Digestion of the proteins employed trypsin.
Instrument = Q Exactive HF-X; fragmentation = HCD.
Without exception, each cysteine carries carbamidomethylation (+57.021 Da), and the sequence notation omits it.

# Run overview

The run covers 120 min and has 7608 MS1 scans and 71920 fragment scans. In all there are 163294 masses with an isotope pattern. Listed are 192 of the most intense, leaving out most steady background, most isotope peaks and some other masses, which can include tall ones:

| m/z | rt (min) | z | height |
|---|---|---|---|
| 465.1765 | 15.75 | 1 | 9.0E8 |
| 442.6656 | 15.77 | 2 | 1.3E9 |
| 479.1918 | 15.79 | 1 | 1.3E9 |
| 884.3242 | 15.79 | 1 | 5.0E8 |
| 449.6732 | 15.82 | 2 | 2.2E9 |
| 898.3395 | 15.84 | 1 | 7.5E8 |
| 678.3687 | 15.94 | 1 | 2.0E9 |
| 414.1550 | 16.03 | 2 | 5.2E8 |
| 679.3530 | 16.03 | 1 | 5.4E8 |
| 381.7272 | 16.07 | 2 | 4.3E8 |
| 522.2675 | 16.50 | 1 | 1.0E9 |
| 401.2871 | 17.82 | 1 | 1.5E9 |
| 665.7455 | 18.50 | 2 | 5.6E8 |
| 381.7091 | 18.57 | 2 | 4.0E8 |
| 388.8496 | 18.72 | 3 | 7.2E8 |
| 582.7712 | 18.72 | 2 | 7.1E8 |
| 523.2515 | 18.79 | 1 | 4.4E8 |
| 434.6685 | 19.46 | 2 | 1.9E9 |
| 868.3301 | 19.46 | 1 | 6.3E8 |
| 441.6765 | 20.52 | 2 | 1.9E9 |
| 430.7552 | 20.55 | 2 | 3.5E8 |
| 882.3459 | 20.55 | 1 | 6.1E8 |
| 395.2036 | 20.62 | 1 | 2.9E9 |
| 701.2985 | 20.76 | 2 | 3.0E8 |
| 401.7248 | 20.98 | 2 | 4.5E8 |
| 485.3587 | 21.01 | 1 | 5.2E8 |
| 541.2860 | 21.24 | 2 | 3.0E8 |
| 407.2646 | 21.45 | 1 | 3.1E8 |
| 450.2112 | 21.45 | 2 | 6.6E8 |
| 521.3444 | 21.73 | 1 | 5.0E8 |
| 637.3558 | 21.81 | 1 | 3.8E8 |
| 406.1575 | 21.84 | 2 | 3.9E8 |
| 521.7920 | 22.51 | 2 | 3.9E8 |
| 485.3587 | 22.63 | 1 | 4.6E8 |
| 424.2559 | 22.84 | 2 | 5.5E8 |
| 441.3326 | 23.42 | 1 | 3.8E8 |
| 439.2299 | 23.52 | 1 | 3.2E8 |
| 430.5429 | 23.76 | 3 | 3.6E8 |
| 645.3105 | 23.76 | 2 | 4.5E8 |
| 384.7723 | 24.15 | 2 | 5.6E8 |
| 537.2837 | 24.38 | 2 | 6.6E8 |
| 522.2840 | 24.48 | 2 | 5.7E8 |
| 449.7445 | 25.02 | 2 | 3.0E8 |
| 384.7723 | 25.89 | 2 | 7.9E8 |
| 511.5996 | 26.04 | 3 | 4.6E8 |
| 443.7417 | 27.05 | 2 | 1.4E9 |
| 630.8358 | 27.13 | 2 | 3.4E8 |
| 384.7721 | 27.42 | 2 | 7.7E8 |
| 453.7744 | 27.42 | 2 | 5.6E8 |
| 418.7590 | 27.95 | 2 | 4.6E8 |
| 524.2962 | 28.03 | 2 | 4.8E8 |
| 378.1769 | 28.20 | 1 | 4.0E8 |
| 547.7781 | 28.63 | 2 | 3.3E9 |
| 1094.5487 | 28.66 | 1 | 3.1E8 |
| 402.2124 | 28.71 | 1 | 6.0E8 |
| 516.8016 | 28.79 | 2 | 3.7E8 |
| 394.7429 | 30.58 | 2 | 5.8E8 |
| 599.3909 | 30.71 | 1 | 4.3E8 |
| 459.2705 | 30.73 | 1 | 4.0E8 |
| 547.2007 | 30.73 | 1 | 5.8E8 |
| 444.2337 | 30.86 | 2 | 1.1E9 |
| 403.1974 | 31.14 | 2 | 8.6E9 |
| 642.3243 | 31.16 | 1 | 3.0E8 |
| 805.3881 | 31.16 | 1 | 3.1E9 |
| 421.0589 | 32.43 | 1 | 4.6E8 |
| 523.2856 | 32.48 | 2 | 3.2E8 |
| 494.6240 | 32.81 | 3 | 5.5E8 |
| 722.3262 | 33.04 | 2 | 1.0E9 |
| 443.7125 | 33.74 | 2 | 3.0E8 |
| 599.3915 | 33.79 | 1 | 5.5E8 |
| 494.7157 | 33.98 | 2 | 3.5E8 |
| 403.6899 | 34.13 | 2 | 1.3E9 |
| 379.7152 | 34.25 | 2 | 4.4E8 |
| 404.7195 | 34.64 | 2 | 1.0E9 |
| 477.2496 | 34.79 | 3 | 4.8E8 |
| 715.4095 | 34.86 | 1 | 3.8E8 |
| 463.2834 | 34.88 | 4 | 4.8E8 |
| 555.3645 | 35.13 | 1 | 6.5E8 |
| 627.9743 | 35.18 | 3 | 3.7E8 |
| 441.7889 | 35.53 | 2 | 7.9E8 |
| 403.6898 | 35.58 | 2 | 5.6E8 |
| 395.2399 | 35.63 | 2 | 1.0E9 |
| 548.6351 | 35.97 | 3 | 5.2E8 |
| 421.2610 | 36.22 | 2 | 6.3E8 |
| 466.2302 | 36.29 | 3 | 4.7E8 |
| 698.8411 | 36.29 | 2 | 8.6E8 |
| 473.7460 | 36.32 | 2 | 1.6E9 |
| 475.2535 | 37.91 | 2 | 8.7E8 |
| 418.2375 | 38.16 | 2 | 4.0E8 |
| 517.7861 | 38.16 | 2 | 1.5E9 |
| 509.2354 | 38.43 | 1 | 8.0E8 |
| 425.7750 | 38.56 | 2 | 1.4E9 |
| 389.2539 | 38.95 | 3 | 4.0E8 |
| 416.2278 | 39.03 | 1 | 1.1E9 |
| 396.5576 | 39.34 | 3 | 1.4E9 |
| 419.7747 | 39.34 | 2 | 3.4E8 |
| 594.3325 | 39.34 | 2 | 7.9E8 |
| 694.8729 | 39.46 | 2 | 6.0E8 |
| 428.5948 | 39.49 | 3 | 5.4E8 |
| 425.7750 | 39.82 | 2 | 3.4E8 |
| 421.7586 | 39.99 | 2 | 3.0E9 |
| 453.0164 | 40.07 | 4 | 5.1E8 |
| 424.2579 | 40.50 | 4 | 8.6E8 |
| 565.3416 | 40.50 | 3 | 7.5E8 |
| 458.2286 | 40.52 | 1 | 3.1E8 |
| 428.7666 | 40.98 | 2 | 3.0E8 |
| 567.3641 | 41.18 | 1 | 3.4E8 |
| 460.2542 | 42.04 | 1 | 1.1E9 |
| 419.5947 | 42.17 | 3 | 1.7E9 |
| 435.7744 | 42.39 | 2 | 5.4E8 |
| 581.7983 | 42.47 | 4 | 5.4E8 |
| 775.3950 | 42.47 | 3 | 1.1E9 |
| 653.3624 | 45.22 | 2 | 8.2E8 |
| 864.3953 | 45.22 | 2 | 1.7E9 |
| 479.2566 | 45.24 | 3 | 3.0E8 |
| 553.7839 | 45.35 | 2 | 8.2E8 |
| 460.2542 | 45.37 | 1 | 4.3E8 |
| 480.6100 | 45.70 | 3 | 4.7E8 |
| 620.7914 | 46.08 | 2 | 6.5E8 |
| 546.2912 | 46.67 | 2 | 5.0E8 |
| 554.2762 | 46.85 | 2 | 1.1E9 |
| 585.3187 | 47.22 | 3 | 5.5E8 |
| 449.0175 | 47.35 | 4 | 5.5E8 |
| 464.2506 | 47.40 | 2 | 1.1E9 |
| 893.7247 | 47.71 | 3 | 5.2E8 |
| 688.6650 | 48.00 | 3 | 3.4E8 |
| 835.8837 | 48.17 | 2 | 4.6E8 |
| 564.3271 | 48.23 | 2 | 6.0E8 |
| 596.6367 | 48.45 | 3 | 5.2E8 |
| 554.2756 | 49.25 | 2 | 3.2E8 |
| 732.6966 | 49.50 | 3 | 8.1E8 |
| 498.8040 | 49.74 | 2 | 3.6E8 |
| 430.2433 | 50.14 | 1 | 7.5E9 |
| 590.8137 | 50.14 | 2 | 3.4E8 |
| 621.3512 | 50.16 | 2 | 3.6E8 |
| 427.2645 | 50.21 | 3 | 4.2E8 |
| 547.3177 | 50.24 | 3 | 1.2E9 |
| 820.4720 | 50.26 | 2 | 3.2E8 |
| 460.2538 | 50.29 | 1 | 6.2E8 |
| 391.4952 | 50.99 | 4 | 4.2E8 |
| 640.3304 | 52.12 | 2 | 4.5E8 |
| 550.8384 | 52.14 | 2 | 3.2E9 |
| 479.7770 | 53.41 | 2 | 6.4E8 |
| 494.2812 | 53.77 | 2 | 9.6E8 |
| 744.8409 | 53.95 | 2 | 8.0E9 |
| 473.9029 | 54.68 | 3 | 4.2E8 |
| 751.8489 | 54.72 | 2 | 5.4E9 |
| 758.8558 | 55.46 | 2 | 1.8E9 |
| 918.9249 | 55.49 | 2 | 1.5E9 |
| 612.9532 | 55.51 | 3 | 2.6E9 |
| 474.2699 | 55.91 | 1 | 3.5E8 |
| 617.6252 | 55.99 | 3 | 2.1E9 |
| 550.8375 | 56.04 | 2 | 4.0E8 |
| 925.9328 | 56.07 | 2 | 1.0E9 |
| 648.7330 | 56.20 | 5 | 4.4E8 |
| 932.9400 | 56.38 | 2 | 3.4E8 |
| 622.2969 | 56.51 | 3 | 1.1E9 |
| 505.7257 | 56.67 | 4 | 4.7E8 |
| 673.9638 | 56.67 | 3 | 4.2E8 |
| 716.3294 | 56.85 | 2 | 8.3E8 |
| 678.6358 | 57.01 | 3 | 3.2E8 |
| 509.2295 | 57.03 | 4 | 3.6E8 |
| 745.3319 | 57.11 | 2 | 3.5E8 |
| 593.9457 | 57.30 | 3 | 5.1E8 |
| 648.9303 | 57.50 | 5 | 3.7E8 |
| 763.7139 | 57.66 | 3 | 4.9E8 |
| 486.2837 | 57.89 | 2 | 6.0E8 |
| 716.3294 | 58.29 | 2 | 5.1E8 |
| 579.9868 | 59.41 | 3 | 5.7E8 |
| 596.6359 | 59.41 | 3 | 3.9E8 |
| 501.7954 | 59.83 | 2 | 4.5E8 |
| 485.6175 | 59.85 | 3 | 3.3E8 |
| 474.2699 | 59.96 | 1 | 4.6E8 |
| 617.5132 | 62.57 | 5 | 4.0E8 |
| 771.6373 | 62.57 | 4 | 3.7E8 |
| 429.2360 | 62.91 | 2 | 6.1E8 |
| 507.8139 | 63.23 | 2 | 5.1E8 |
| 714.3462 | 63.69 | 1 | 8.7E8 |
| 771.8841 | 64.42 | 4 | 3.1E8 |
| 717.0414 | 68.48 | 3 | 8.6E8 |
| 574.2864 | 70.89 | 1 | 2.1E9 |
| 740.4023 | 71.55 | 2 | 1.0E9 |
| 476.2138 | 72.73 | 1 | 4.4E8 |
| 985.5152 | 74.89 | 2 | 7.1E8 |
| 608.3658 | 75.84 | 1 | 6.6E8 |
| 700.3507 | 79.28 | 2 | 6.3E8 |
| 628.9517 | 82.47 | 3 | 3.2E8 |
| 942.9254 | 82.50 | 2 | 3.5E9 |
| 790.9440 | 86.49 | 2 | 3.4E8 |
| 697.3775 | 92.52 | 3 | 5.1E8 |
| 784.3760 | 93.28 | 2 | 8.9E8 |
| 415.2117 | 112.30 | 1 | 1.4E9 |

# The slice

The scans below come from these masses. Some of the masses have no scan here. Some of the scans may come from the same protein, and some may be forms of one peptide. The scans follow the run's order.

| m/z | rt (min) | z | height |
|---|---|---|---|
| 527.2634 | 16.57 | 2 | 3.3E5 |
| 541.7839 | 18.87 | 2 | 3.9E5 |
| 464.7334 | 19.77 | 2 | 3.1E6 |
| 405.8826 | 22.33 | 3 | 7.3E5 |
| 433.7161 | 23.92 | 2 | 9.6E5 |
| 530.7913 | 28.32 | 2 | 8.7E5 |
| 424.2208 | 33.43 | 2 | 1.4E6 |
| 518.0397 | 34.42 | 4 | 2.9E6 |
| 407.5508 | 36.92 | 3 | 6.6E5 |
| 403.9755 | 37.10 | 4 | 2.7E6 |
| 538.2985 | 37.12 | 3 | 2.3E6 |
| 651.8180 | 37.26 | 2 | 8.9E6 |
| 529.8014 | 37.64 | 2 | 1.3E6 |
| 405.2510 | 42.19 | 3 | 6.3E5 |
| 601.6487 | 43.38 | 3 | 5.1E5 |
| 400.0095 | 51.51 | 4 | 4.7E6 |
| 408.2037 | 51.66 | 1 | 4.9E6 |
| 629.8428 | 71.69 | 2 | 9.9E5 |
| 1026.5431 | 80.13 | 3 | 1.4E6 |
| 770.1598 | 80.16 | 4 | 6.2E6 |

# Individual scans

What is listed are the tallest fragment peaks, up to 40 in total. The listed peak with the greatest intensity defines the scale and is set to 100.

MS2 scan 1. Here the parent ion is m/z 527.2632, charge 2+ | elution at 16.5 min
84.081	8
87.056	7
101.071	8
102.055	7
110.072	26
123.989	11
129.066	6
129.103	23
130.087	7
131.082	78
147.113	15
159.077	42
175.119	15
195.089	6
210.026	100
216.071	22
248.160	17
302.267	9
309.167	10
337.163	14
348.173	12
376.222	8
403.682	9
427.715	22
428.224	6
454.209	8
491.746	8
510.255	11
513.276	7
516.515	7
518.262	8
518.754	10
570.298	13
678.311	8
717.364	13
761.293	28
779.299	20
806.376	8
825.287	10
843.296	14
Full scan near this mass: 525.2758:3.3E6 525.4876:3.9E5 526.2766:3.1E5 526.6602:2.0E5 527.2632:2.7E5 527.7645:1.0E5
Possible identities:
  AGAHFGHQTK, 99%
What each peak is:
| m/z | ion |
|---|---|
| 147.113 | y1 |
| 248.160 | y2 |
| 376.222 | y3 |
| 513.276 | y4 |
| 570.298 | y5 |
| 717.364 | y6 |
| 427.715 | y7(2+) |
| 491.746 | y9(2+) |
| 129.066 | b2 |
| 337.163 | b4 |
| 678.311 | b7 |
| 806.376 | b8 |
| 403.682 | b8(2+) |
| 454.209 | b9(2+) |
| 129.103 | y1-H2O |
| 130.087 | y1-NH3 |
| 101.071 | a2 |
| 309.167 | a4 |
| 518.262 | prec-H2O(2+) |
| 518.754 | prec-NH3(2+) |
| 84.081 | immonium K-NH3 |
| 110.072 | immonium H |

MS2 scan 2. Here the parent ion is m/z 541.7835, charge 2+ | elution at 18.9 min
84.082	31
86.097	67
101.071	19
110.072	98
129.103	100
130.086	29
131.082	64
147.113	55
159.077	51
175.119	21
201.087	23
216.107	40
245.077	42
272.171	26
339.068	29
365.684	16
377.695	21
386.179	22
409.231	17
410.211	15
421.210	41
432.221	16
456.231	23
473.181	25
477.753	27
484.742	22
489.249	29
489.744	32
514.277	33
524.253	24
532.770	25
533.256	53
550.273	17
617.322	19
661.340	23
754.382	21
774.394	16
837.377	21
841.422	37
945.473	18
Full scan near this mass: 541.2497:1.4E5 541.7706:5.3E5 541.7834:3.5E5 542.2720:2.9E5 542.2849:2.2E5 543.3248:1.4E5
Possible identities:
  GALSHNEQVK, 99%
What each peak is:
| m/z | ion |
|---|---|
| 147.113 | y1 |
| 617.322 | y5 |
| 754.382 | y6 |
| 377.695 | y6(2+) |
| 841.422 | y7 |
| 421.210 | y7(2+) |
| 477.753 | y8(2+) |
| 837.377 | b8 |
| 129.103 | y1-H2O |
| 130.086 | y1-NH3 |
| 101.071 | a2 |
| 532.770 | prec-H2O(2+) |
| 84.082 | immonium K-NH3 |
| 86.097 | immonium L/I |
| 110.072 | immonium H |

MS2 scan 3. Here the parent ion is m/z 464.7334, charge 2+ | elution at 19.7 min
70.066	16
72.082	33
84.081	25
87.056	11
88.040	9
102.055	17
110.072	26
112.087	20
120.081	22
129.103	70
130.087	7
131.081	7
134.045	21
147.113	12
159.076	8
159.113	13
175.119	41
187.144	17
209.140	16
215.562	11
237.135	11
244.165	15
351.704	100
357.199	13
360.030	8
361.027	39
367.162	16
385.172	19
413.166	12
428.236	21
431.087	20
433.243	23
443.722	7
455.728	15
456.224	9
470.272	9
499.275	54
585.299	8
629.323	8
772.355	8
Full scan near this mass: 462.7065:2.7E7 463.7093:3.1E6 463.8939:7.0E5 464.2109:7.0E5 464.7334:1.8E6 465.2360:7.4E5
Possible identities:
  [Gln->pyro-Glu]-QDSVANRR, 45%
What each peak is:
| m/z | ion |
|---|---|
| 175.119 | y1 |
| 351.704 | y6(2+) |
| 413.166 | b4 |
| 428.236 | y3-NH3 |
| 499.275 | y4-NH3 |
| 385.172 | a4 |
| 455.728 | prec-H2O(2+) |
| 456.224 | prec-NH3(2+) |
| 72.082 | immonium V |
| 87.056 | immonium N |
| 88.040 | immonium D |
| 112.087 | immonium R-NH3 |

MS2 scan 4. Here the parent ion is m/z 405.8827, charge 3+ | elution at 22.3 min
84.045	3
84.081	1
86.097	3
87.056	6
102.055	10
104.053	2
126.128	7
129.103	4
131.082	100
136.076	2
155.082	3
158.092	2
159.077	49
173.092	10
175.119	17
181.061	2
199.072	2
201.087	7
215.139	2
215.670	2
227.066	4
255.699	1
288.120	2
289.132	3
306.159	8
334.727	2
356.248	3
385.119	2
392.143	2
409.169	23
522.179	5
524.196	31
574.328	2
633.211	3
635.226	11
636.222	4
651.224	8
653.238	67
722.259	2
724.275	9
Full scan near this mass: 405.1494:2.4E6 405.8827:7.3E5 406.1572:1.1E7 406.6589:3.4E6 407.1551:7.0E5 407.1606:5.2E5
Possible identities:
  AELEAQAAERK, 60%
What each peak is:
| m/z | ion |
|---|---|
| 574.328 | y5 |
| 201.087 | b2 |
| 129.103 | y1-H2O |
| 173.092 | a2 |
| 84.045 | immonium E-H2O |
| 84.081 | immonium K-NH3 |
| 86.097 | immonium L/I |
| 102.055 | immonium E |

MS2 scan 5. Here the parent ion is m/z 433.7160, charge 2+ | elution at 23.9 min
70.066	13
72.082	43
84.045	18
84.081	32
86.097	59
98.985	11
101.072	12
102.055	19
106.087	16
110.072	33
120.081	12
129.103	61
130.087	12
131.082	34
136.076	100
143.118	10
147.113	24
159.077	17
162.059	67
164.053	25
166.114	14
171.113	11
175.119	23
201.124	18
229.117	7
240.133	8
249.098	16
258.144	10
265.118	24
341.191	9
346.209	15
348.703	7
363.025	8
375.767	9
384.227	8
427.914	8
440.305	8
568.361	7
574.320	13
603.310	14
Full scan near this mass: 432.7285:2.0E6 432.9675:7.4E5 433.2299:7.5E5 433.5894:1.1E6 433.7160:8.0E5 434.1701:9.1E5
Possible identities:
  EYDKSPK, 40%
What each peak is:
| m/z | ion |
|---|---|
| 147.113 | y1 |
| 574.320 | y5 |
| 129.103 | y1-H2O |
| 130.087 | y1-NH3 |
| 102.055 | a1 |
| 265.118 | a2 |
| 70.066 | immonium P |
| 84.045 | immonium E-H2O |
| 84.081 | immonium K-NH3 |
| 136.076 | immonium Y |

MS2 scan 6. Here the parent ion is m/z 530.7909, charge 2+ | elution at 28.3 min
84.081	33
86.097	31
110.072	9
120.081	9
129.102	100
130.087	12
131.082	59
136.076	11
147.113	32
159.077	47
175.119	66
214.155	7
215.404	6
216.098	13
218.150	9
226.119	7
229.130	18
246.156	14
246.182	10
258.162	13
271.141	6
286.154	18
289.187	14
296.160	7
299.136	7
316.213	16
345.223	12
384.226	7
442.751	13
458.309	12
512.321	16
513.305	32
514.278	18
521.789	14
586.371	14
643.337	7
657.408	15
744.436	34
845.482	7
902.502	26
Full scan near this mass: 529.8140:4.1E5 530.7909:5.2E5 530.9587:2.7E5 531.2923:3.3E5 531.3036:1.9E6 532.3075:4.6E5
Possible identities:
  SAGTSAQLVAR, 99%
What each peak is:
| m/z | ion |
|---|---|
| 175.119 | y1 |
| 246.156 | y2 |
| 345.223 | y3 |
| 458.309 | y4 |
| 586.371 | y5 |
| 657.408 | y6 |
| 744.436 | y7 |
| 845.482 | y8 |
| 902.502 | y9 |
| 159.077 | b2 |
| 216.098 | b3 |
| 229.130 | y2-NH3 |
| 442.751 | y9-H2O(2+) |
| 299.136 | b4-H2O |
| 131.082 | a2 |
| 521.789 | prec-H2O(2+) |
| 86.097 | immonium L/I |

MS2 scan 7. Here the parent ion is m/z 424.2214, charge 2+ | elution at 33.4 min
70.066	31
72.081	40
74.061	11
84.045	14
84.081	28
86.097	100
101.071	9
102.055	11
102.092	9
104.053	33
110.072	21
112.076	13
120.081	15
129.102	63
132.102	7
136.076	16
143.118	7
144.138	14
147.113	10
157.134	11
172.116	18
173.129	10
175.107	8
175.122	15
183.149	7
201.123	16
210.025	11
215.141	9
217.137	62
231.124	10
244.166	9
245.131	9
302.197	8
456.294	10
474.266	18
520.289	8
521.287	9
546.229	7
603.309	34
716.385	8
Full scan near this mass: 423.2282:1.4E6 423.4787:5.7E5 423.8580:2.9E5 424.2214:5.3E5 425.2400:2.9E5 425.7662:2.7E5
Possible identities:
  MLEAVRE, 50%
What each peak is:
| m/z | ion |
|---|---|
| 474.266 | y4 |
| 603.309 | y5 |
| 716.385 | y6 |
| 245.131 | b2 |
| 217.137 | a2 |
| 72.081 | immonium V |
| 84.045 | immonium E-H2O |
| 86.097 | immonium L/I |
| 102.055 | immonium E |
| 104.053 | immonium M |

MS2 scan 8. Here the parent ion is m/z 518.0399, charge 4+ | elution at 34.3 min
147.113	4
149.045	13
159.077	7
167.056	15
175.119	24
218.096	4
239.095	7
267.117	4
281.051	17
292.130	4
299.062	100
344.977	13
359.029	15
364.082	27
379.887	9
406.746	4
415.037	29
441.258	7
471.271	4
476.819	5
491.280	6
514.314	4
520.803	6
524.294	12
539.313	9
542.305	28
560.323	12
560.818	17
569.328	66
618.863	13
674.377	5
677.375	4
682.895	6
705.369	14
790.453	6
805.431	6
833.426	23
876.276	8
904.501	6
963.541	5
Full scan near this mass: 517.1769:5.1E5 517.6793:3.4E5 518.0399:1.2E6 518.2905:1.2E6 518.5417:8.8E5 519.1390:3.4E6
Possible identities:
  RVGGATYQVPVEVRPERR, 99%
What each peak is:
| m/z | ion |
|---|---|
| 175.119 | y1 |
| 406.746 | y6(2+) |
| 471.271 | y7(2+) |
| 520.803 | y8(2+) |
| 569.328 | y9(2+) |
| 379.887 | y9(3+) |
| 618.863 | y10(2+) |
| 682.895 | y11(2+) |
| 441.258 | b5 |
| 542.305 | b6 |
| 705.369 | b7 |
| 833.426 | b8 |
| 560.323 | y9-H2O(2+) |
| 560.818 | y9-NH3(2+) |
| 674.377 | y11-NH3(2+) |
| 524.294 | b6-H2O |
| 677.375 | a7 |
| 805.431 | a8 |
| 292.130 | internal YQ |

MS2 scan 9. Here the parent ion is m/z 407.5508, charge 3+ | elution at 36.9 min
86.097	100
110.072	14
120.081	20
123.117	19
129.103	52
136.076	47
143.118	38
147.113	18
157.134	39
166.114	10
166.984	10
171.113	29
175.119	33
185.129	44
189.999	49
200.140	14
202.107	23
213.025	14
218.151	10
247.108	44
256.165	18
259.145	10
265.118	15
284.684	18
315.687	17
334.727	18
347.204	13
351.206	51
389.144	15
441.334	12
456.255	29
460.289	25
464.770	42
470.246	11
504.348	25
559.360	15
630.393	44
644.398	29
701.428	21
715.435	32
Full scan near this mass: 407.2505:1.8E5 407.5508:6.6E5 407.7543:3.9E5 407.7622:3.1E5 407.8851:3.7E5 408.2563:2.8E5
Possible identities:
  EYNLALGERR, 95%
What each peak is:
| m/z | ion |
|---|---|
| 175.119 | y1 |
| 166.114 | y2(2+) |
| 259.145 | y4(2+) |
| 315.687 | y5(2+) |
| 351.206 | y6(2+) |
| 464.770 | y8(2+) |
| 456.255 | y8-NH3(2+) |
| 389.144 | b3-H2O |
| 265.118 | a2 |
| 86.097 | immonium L/I |
| 136.076 | immonium Y |

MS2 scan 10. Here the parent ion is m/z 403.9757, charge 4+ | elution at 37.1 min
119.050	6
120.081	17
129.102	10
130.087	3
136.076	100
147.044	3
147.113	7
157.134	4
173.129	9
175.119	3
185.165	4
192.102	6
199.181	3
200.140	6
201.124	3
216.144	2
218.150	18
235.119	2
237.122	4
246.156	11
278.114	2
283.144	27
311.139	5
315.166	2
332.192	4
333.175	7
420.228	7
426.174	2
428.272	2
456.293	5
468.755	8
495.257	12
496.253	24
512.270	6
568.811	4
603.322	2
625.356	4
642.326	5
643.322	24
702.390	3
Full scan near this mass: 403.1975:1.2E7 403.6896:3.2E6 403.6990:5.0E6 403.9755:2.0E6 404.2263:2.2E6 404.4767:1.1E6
Possible identities:
  YTVLISPHVNKDAR, 99%
What each peak is:
| m/z | ion |
|---|---|
| 175.119 | y1 |
| 246.156 | y2 |
| 603.322 | y5 |
| 702.390 | y6 |
| 420.228 | y7(2+) |
| 468.755 | y8(2+) |
| 512.270 | y9(2+) |
| 568.811 | y10(2+) |
| 625.356 | y11(2+) |
| 237.122 | a2 |
| 173.129 | internal TV-CO |
| 201.124 | internal TV |
| 235.119 | internal PH |
| 315.166 | internal KDA |
| 136.076 | immonium Y |

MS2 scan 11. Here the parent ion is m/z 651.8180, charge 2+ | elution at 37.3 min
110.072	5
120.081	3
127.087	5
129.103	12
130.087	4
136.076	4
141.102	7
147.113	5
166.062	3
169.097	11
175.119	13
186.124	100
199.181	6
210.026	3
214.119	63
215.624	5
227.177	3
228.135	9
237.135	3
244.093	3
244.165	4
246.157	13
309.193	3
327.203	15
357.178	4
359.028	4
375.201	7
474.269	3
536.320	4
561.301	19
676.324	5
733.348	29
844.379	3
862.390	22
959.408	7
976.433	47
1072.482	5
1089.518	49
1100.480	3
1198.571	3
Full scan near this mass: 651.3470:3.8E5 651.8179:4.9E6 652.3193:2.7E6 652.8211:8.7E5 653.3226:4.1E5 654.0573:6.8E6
Possible identities:
  NVLNEGDSVEAR, 99%
What each peak is:
| m/z | ion |
|---|---|
| 175.119 | y1 |
| 246.157 | y2 |
| 375.201 | y3 |
| 474.269 | y4 |
| 561.301 | y5 |
| 676.324 | y6 |
| 733.348 | y7 |
| 862.390 | y8 |
| 976.433 | y9 |
| 1089.518 | y10 |
| 214.119 | b2 |
| 327.203 | b3 |
| 844.379 | y8-H2O |
| 959.408 | y9-NH3 |
| 309.193 | b3-H2O |
| 186.124 | a2 |
| 228.135 | internal LN |
| 244.093 | internal NE |
| 357.178 | internal LNE |

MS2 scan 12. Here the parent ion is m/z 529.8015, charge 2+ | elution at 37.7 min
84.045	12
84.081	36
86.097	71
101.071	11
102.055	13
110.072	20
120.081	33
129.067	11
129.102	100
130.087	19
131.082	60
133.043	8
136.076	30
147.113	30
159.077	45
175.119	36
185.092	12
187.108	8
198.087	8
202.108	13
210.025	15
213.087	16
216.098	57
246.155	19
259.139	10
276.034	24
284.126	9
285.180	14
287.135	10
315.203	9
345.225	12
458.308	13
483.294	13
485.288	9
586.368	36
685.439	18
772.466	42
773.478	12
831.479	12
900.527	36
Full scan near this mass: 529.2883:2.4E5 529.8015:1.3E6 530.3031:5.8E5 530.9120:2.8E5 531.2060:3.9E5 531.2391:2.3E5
Possible identities:
  SAGASVQLVAR, 99%
What each peak is:
| m/z | ion |
|---|---|
| 175.119 | y1 |
| 246.155 | y2 |
| 345.225 | y3 |
| 458.308 | y4 |
| 586.368 | y5 |
| 685.439 | y6 |
| 772.466 | y7 |
| 900.527 | y9 |
| 159.077 | b2 |
| 216.098 | b3 |
| 287.135 | b4 |
| 198.087 | b3-H2O |
| 131.082 | a2 |
| 259.139 | a4 |
| 129.067 | internal AG |
| 187.108 | internal SV |
| 84.045 | immonium Q-NH3 |
| 86.097 | immonium L/I |
| 101.071 | immonium Q |

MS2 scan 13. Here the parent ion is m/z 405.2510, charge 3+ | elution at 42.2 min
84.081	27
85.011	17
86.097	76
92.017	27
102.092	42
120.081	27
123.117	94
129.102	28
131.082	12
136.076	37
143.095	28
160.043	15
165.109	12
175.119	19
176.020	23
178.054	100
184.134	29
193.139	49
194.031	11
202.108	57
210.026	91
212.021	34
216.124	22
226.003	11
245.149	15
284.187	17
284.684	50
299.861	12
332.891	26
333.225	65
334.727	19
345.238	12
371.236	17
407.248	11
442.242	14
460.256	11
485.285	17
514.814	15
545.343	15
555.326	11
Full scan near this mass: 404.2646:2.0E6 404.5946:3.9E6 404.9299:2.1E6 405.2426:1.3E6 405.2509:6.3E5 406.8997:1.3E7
Possible identities:
  RQIAVTELKR, 25%
What each peak is:
| m/z | ion |
|---|---|
| 175.119 | y1 |
| 545.343 | y4 |
| 284.684 | b5(2+) |
| 84.081 | immonium K-NH3 |
| 86.097 | immonium L/I |

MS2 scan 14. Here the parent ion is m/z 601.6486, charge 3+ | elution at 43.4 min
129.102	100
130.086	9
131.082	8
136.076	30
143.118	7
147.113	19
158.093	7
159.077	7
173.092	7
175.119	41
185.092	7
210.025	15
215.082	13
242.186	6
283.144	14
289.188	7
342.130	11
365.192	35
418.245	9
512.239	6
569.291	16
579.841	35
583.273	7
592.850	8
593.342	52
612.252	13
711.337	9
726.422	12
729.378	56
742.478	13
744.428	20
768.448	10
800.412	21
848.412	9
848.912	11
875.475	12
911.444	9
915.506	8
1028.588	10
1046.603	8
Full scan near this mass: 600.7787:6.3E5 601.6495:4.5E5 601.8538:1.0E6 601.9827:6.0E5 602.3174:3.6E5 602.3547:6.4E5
Possible identities:
  ATVKGLSSMQAPEDVAAK, 90%
What each peak is:
| m/z | ion |
|---|---|
| 147.113 | y1 |
| 289.188 | y3 |
| 729.378 | y7 |
| 365.192 | y7(2+) |
| 800.412 | y8 |
| 173.092 | b2 |
| 744.428 | b8 |
| 875.475 | b9 |
| 129.102 | y1-H2O |
| 130.086 | y1-NH3 |
| 911.444 | y9-NH3 |
| 726.422 | b8-H2O |
| 342.130 | internal PED |
| 512.239 | internal PEDVA |
| 583.273 | internal PEDVAA |

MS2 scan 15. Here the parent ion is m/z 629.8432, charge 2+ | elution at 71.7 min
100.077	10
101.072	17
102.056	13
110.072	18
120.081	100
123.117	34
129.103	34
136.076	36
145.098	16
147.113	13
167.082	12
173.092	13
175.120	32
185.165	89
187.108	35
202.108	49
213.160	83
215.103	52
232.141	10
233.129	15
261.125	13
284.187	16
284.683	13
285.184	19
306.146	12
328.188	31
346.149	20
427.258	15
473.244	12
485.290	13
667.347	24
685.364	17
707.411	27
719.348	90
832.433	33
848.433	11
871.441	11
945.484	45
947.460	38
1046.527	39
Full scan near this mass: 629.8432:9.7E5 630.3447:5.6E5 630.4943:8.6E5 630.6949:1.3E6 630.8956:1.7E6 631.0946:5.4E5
Possible identities:
  LVFPTTDPNVR, 25%
  VLDLWADR[Methyl]EK, 15%
The evidence is split between these peptides.
What each peak is (top candidate):
| m/z | ion |
|---|---|
| 175.120 | y1 |
| 485.290 | y4 |
| 1046.527 | y9 |
| 213.160 | b2 |
| 185.165 | a2 |
| 120.081 | immonium F |

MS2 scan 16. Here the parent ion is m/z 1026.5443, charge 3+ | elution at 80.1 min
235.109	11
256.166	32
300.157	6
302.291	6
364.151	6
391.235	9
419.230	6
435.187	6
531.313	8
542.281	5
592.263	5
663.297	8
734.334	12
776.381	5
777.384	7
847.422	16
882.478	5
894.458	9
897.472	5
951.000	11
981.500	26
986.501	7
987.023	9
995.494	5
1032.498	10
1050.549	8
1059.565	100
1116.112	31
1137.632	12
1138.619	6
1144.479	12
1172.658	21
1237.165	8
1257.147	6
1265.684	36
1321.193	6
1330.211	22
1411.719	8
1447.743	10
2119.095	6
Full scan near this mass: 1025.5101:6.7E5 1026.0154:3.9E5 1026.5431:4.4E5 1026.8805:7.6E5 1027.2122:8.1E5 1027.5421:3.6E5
Possible identities:
  ALAYEGELIAAADIDRLATLPTYDEAIAK, 90%
What each peak is:
| m/z | ion |
|---|---|
| 531.313 | y5 |
| 1059.565 | y20(2+) |
| 1116.112 | y21(2+) |
| 1172.658 | y22(2+) |
| 1237.165 | y23(2+) |
| 1265.684 | y24(2+) |
| 1330.211 | y25(2+) |
| 1411.719 | y26(2+) |
| 256.166 | b3 |
| 419.230 | b4 |
| 734.334 | b7 |
| 847.422 | b8 |
| 1050.549 | y20-H2O(2+) |
| 1257.147 | y24-NH3(2+) |
| 1321.193 | y25-H2O(2+) |
| 391.235 | a4 |
| 235.109 | internal AY |
| 300.157 | internal GEL |
| 364.151 | internal AYE |

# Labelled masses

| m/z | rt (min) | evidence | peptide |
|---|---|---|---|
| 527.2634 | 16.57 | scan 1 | AGAHFGHQTK |
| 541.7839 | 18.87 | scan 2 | GALSHNEQVK |
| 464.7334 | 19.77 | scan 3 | [Gln->pyro-Glu]-QDSVANRR (only a guess) |
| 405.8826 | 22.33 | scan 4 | AELEAQAAERK (uncertain) |
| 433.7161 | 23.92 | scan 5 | EYDKSPK (only a guess) |
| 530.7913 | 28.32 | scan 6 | SAGTSAQLVAR |
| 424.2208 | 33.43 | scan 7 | MLEAVRE (uncertain) |
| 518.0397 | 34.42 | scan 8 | RVGGATYQVPVEVRPERR |
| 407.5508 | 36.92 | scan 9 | EYNLALGERR |
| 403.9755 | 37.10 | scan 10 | YTVLISPHVNKDAR |
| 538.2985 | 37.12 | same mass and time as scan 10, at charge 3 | YTVLISPHVNKDAR |
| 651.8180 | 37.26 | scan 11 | NVLNEGDSVEAR |
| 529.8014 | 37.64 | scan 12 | SAGASVQLVAR |
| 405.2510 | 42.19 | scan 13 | RQIAVTELKR (only a guess) |
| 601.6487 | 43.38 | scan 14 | ATVKGLSSMQAPEDVAAK |
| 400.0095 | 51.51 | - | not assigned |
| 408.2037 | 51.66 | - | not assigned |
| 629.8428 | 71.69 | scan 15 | LVFPTTDPNVR (only a guess) |
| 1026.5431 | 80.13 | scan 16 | ALAYEGELIAAADIDRLATLPTYDEAIAK |
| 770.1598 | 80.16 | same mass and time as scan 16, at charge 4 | ALAYEGELIAAADIDRLATLPTYDEAIAK |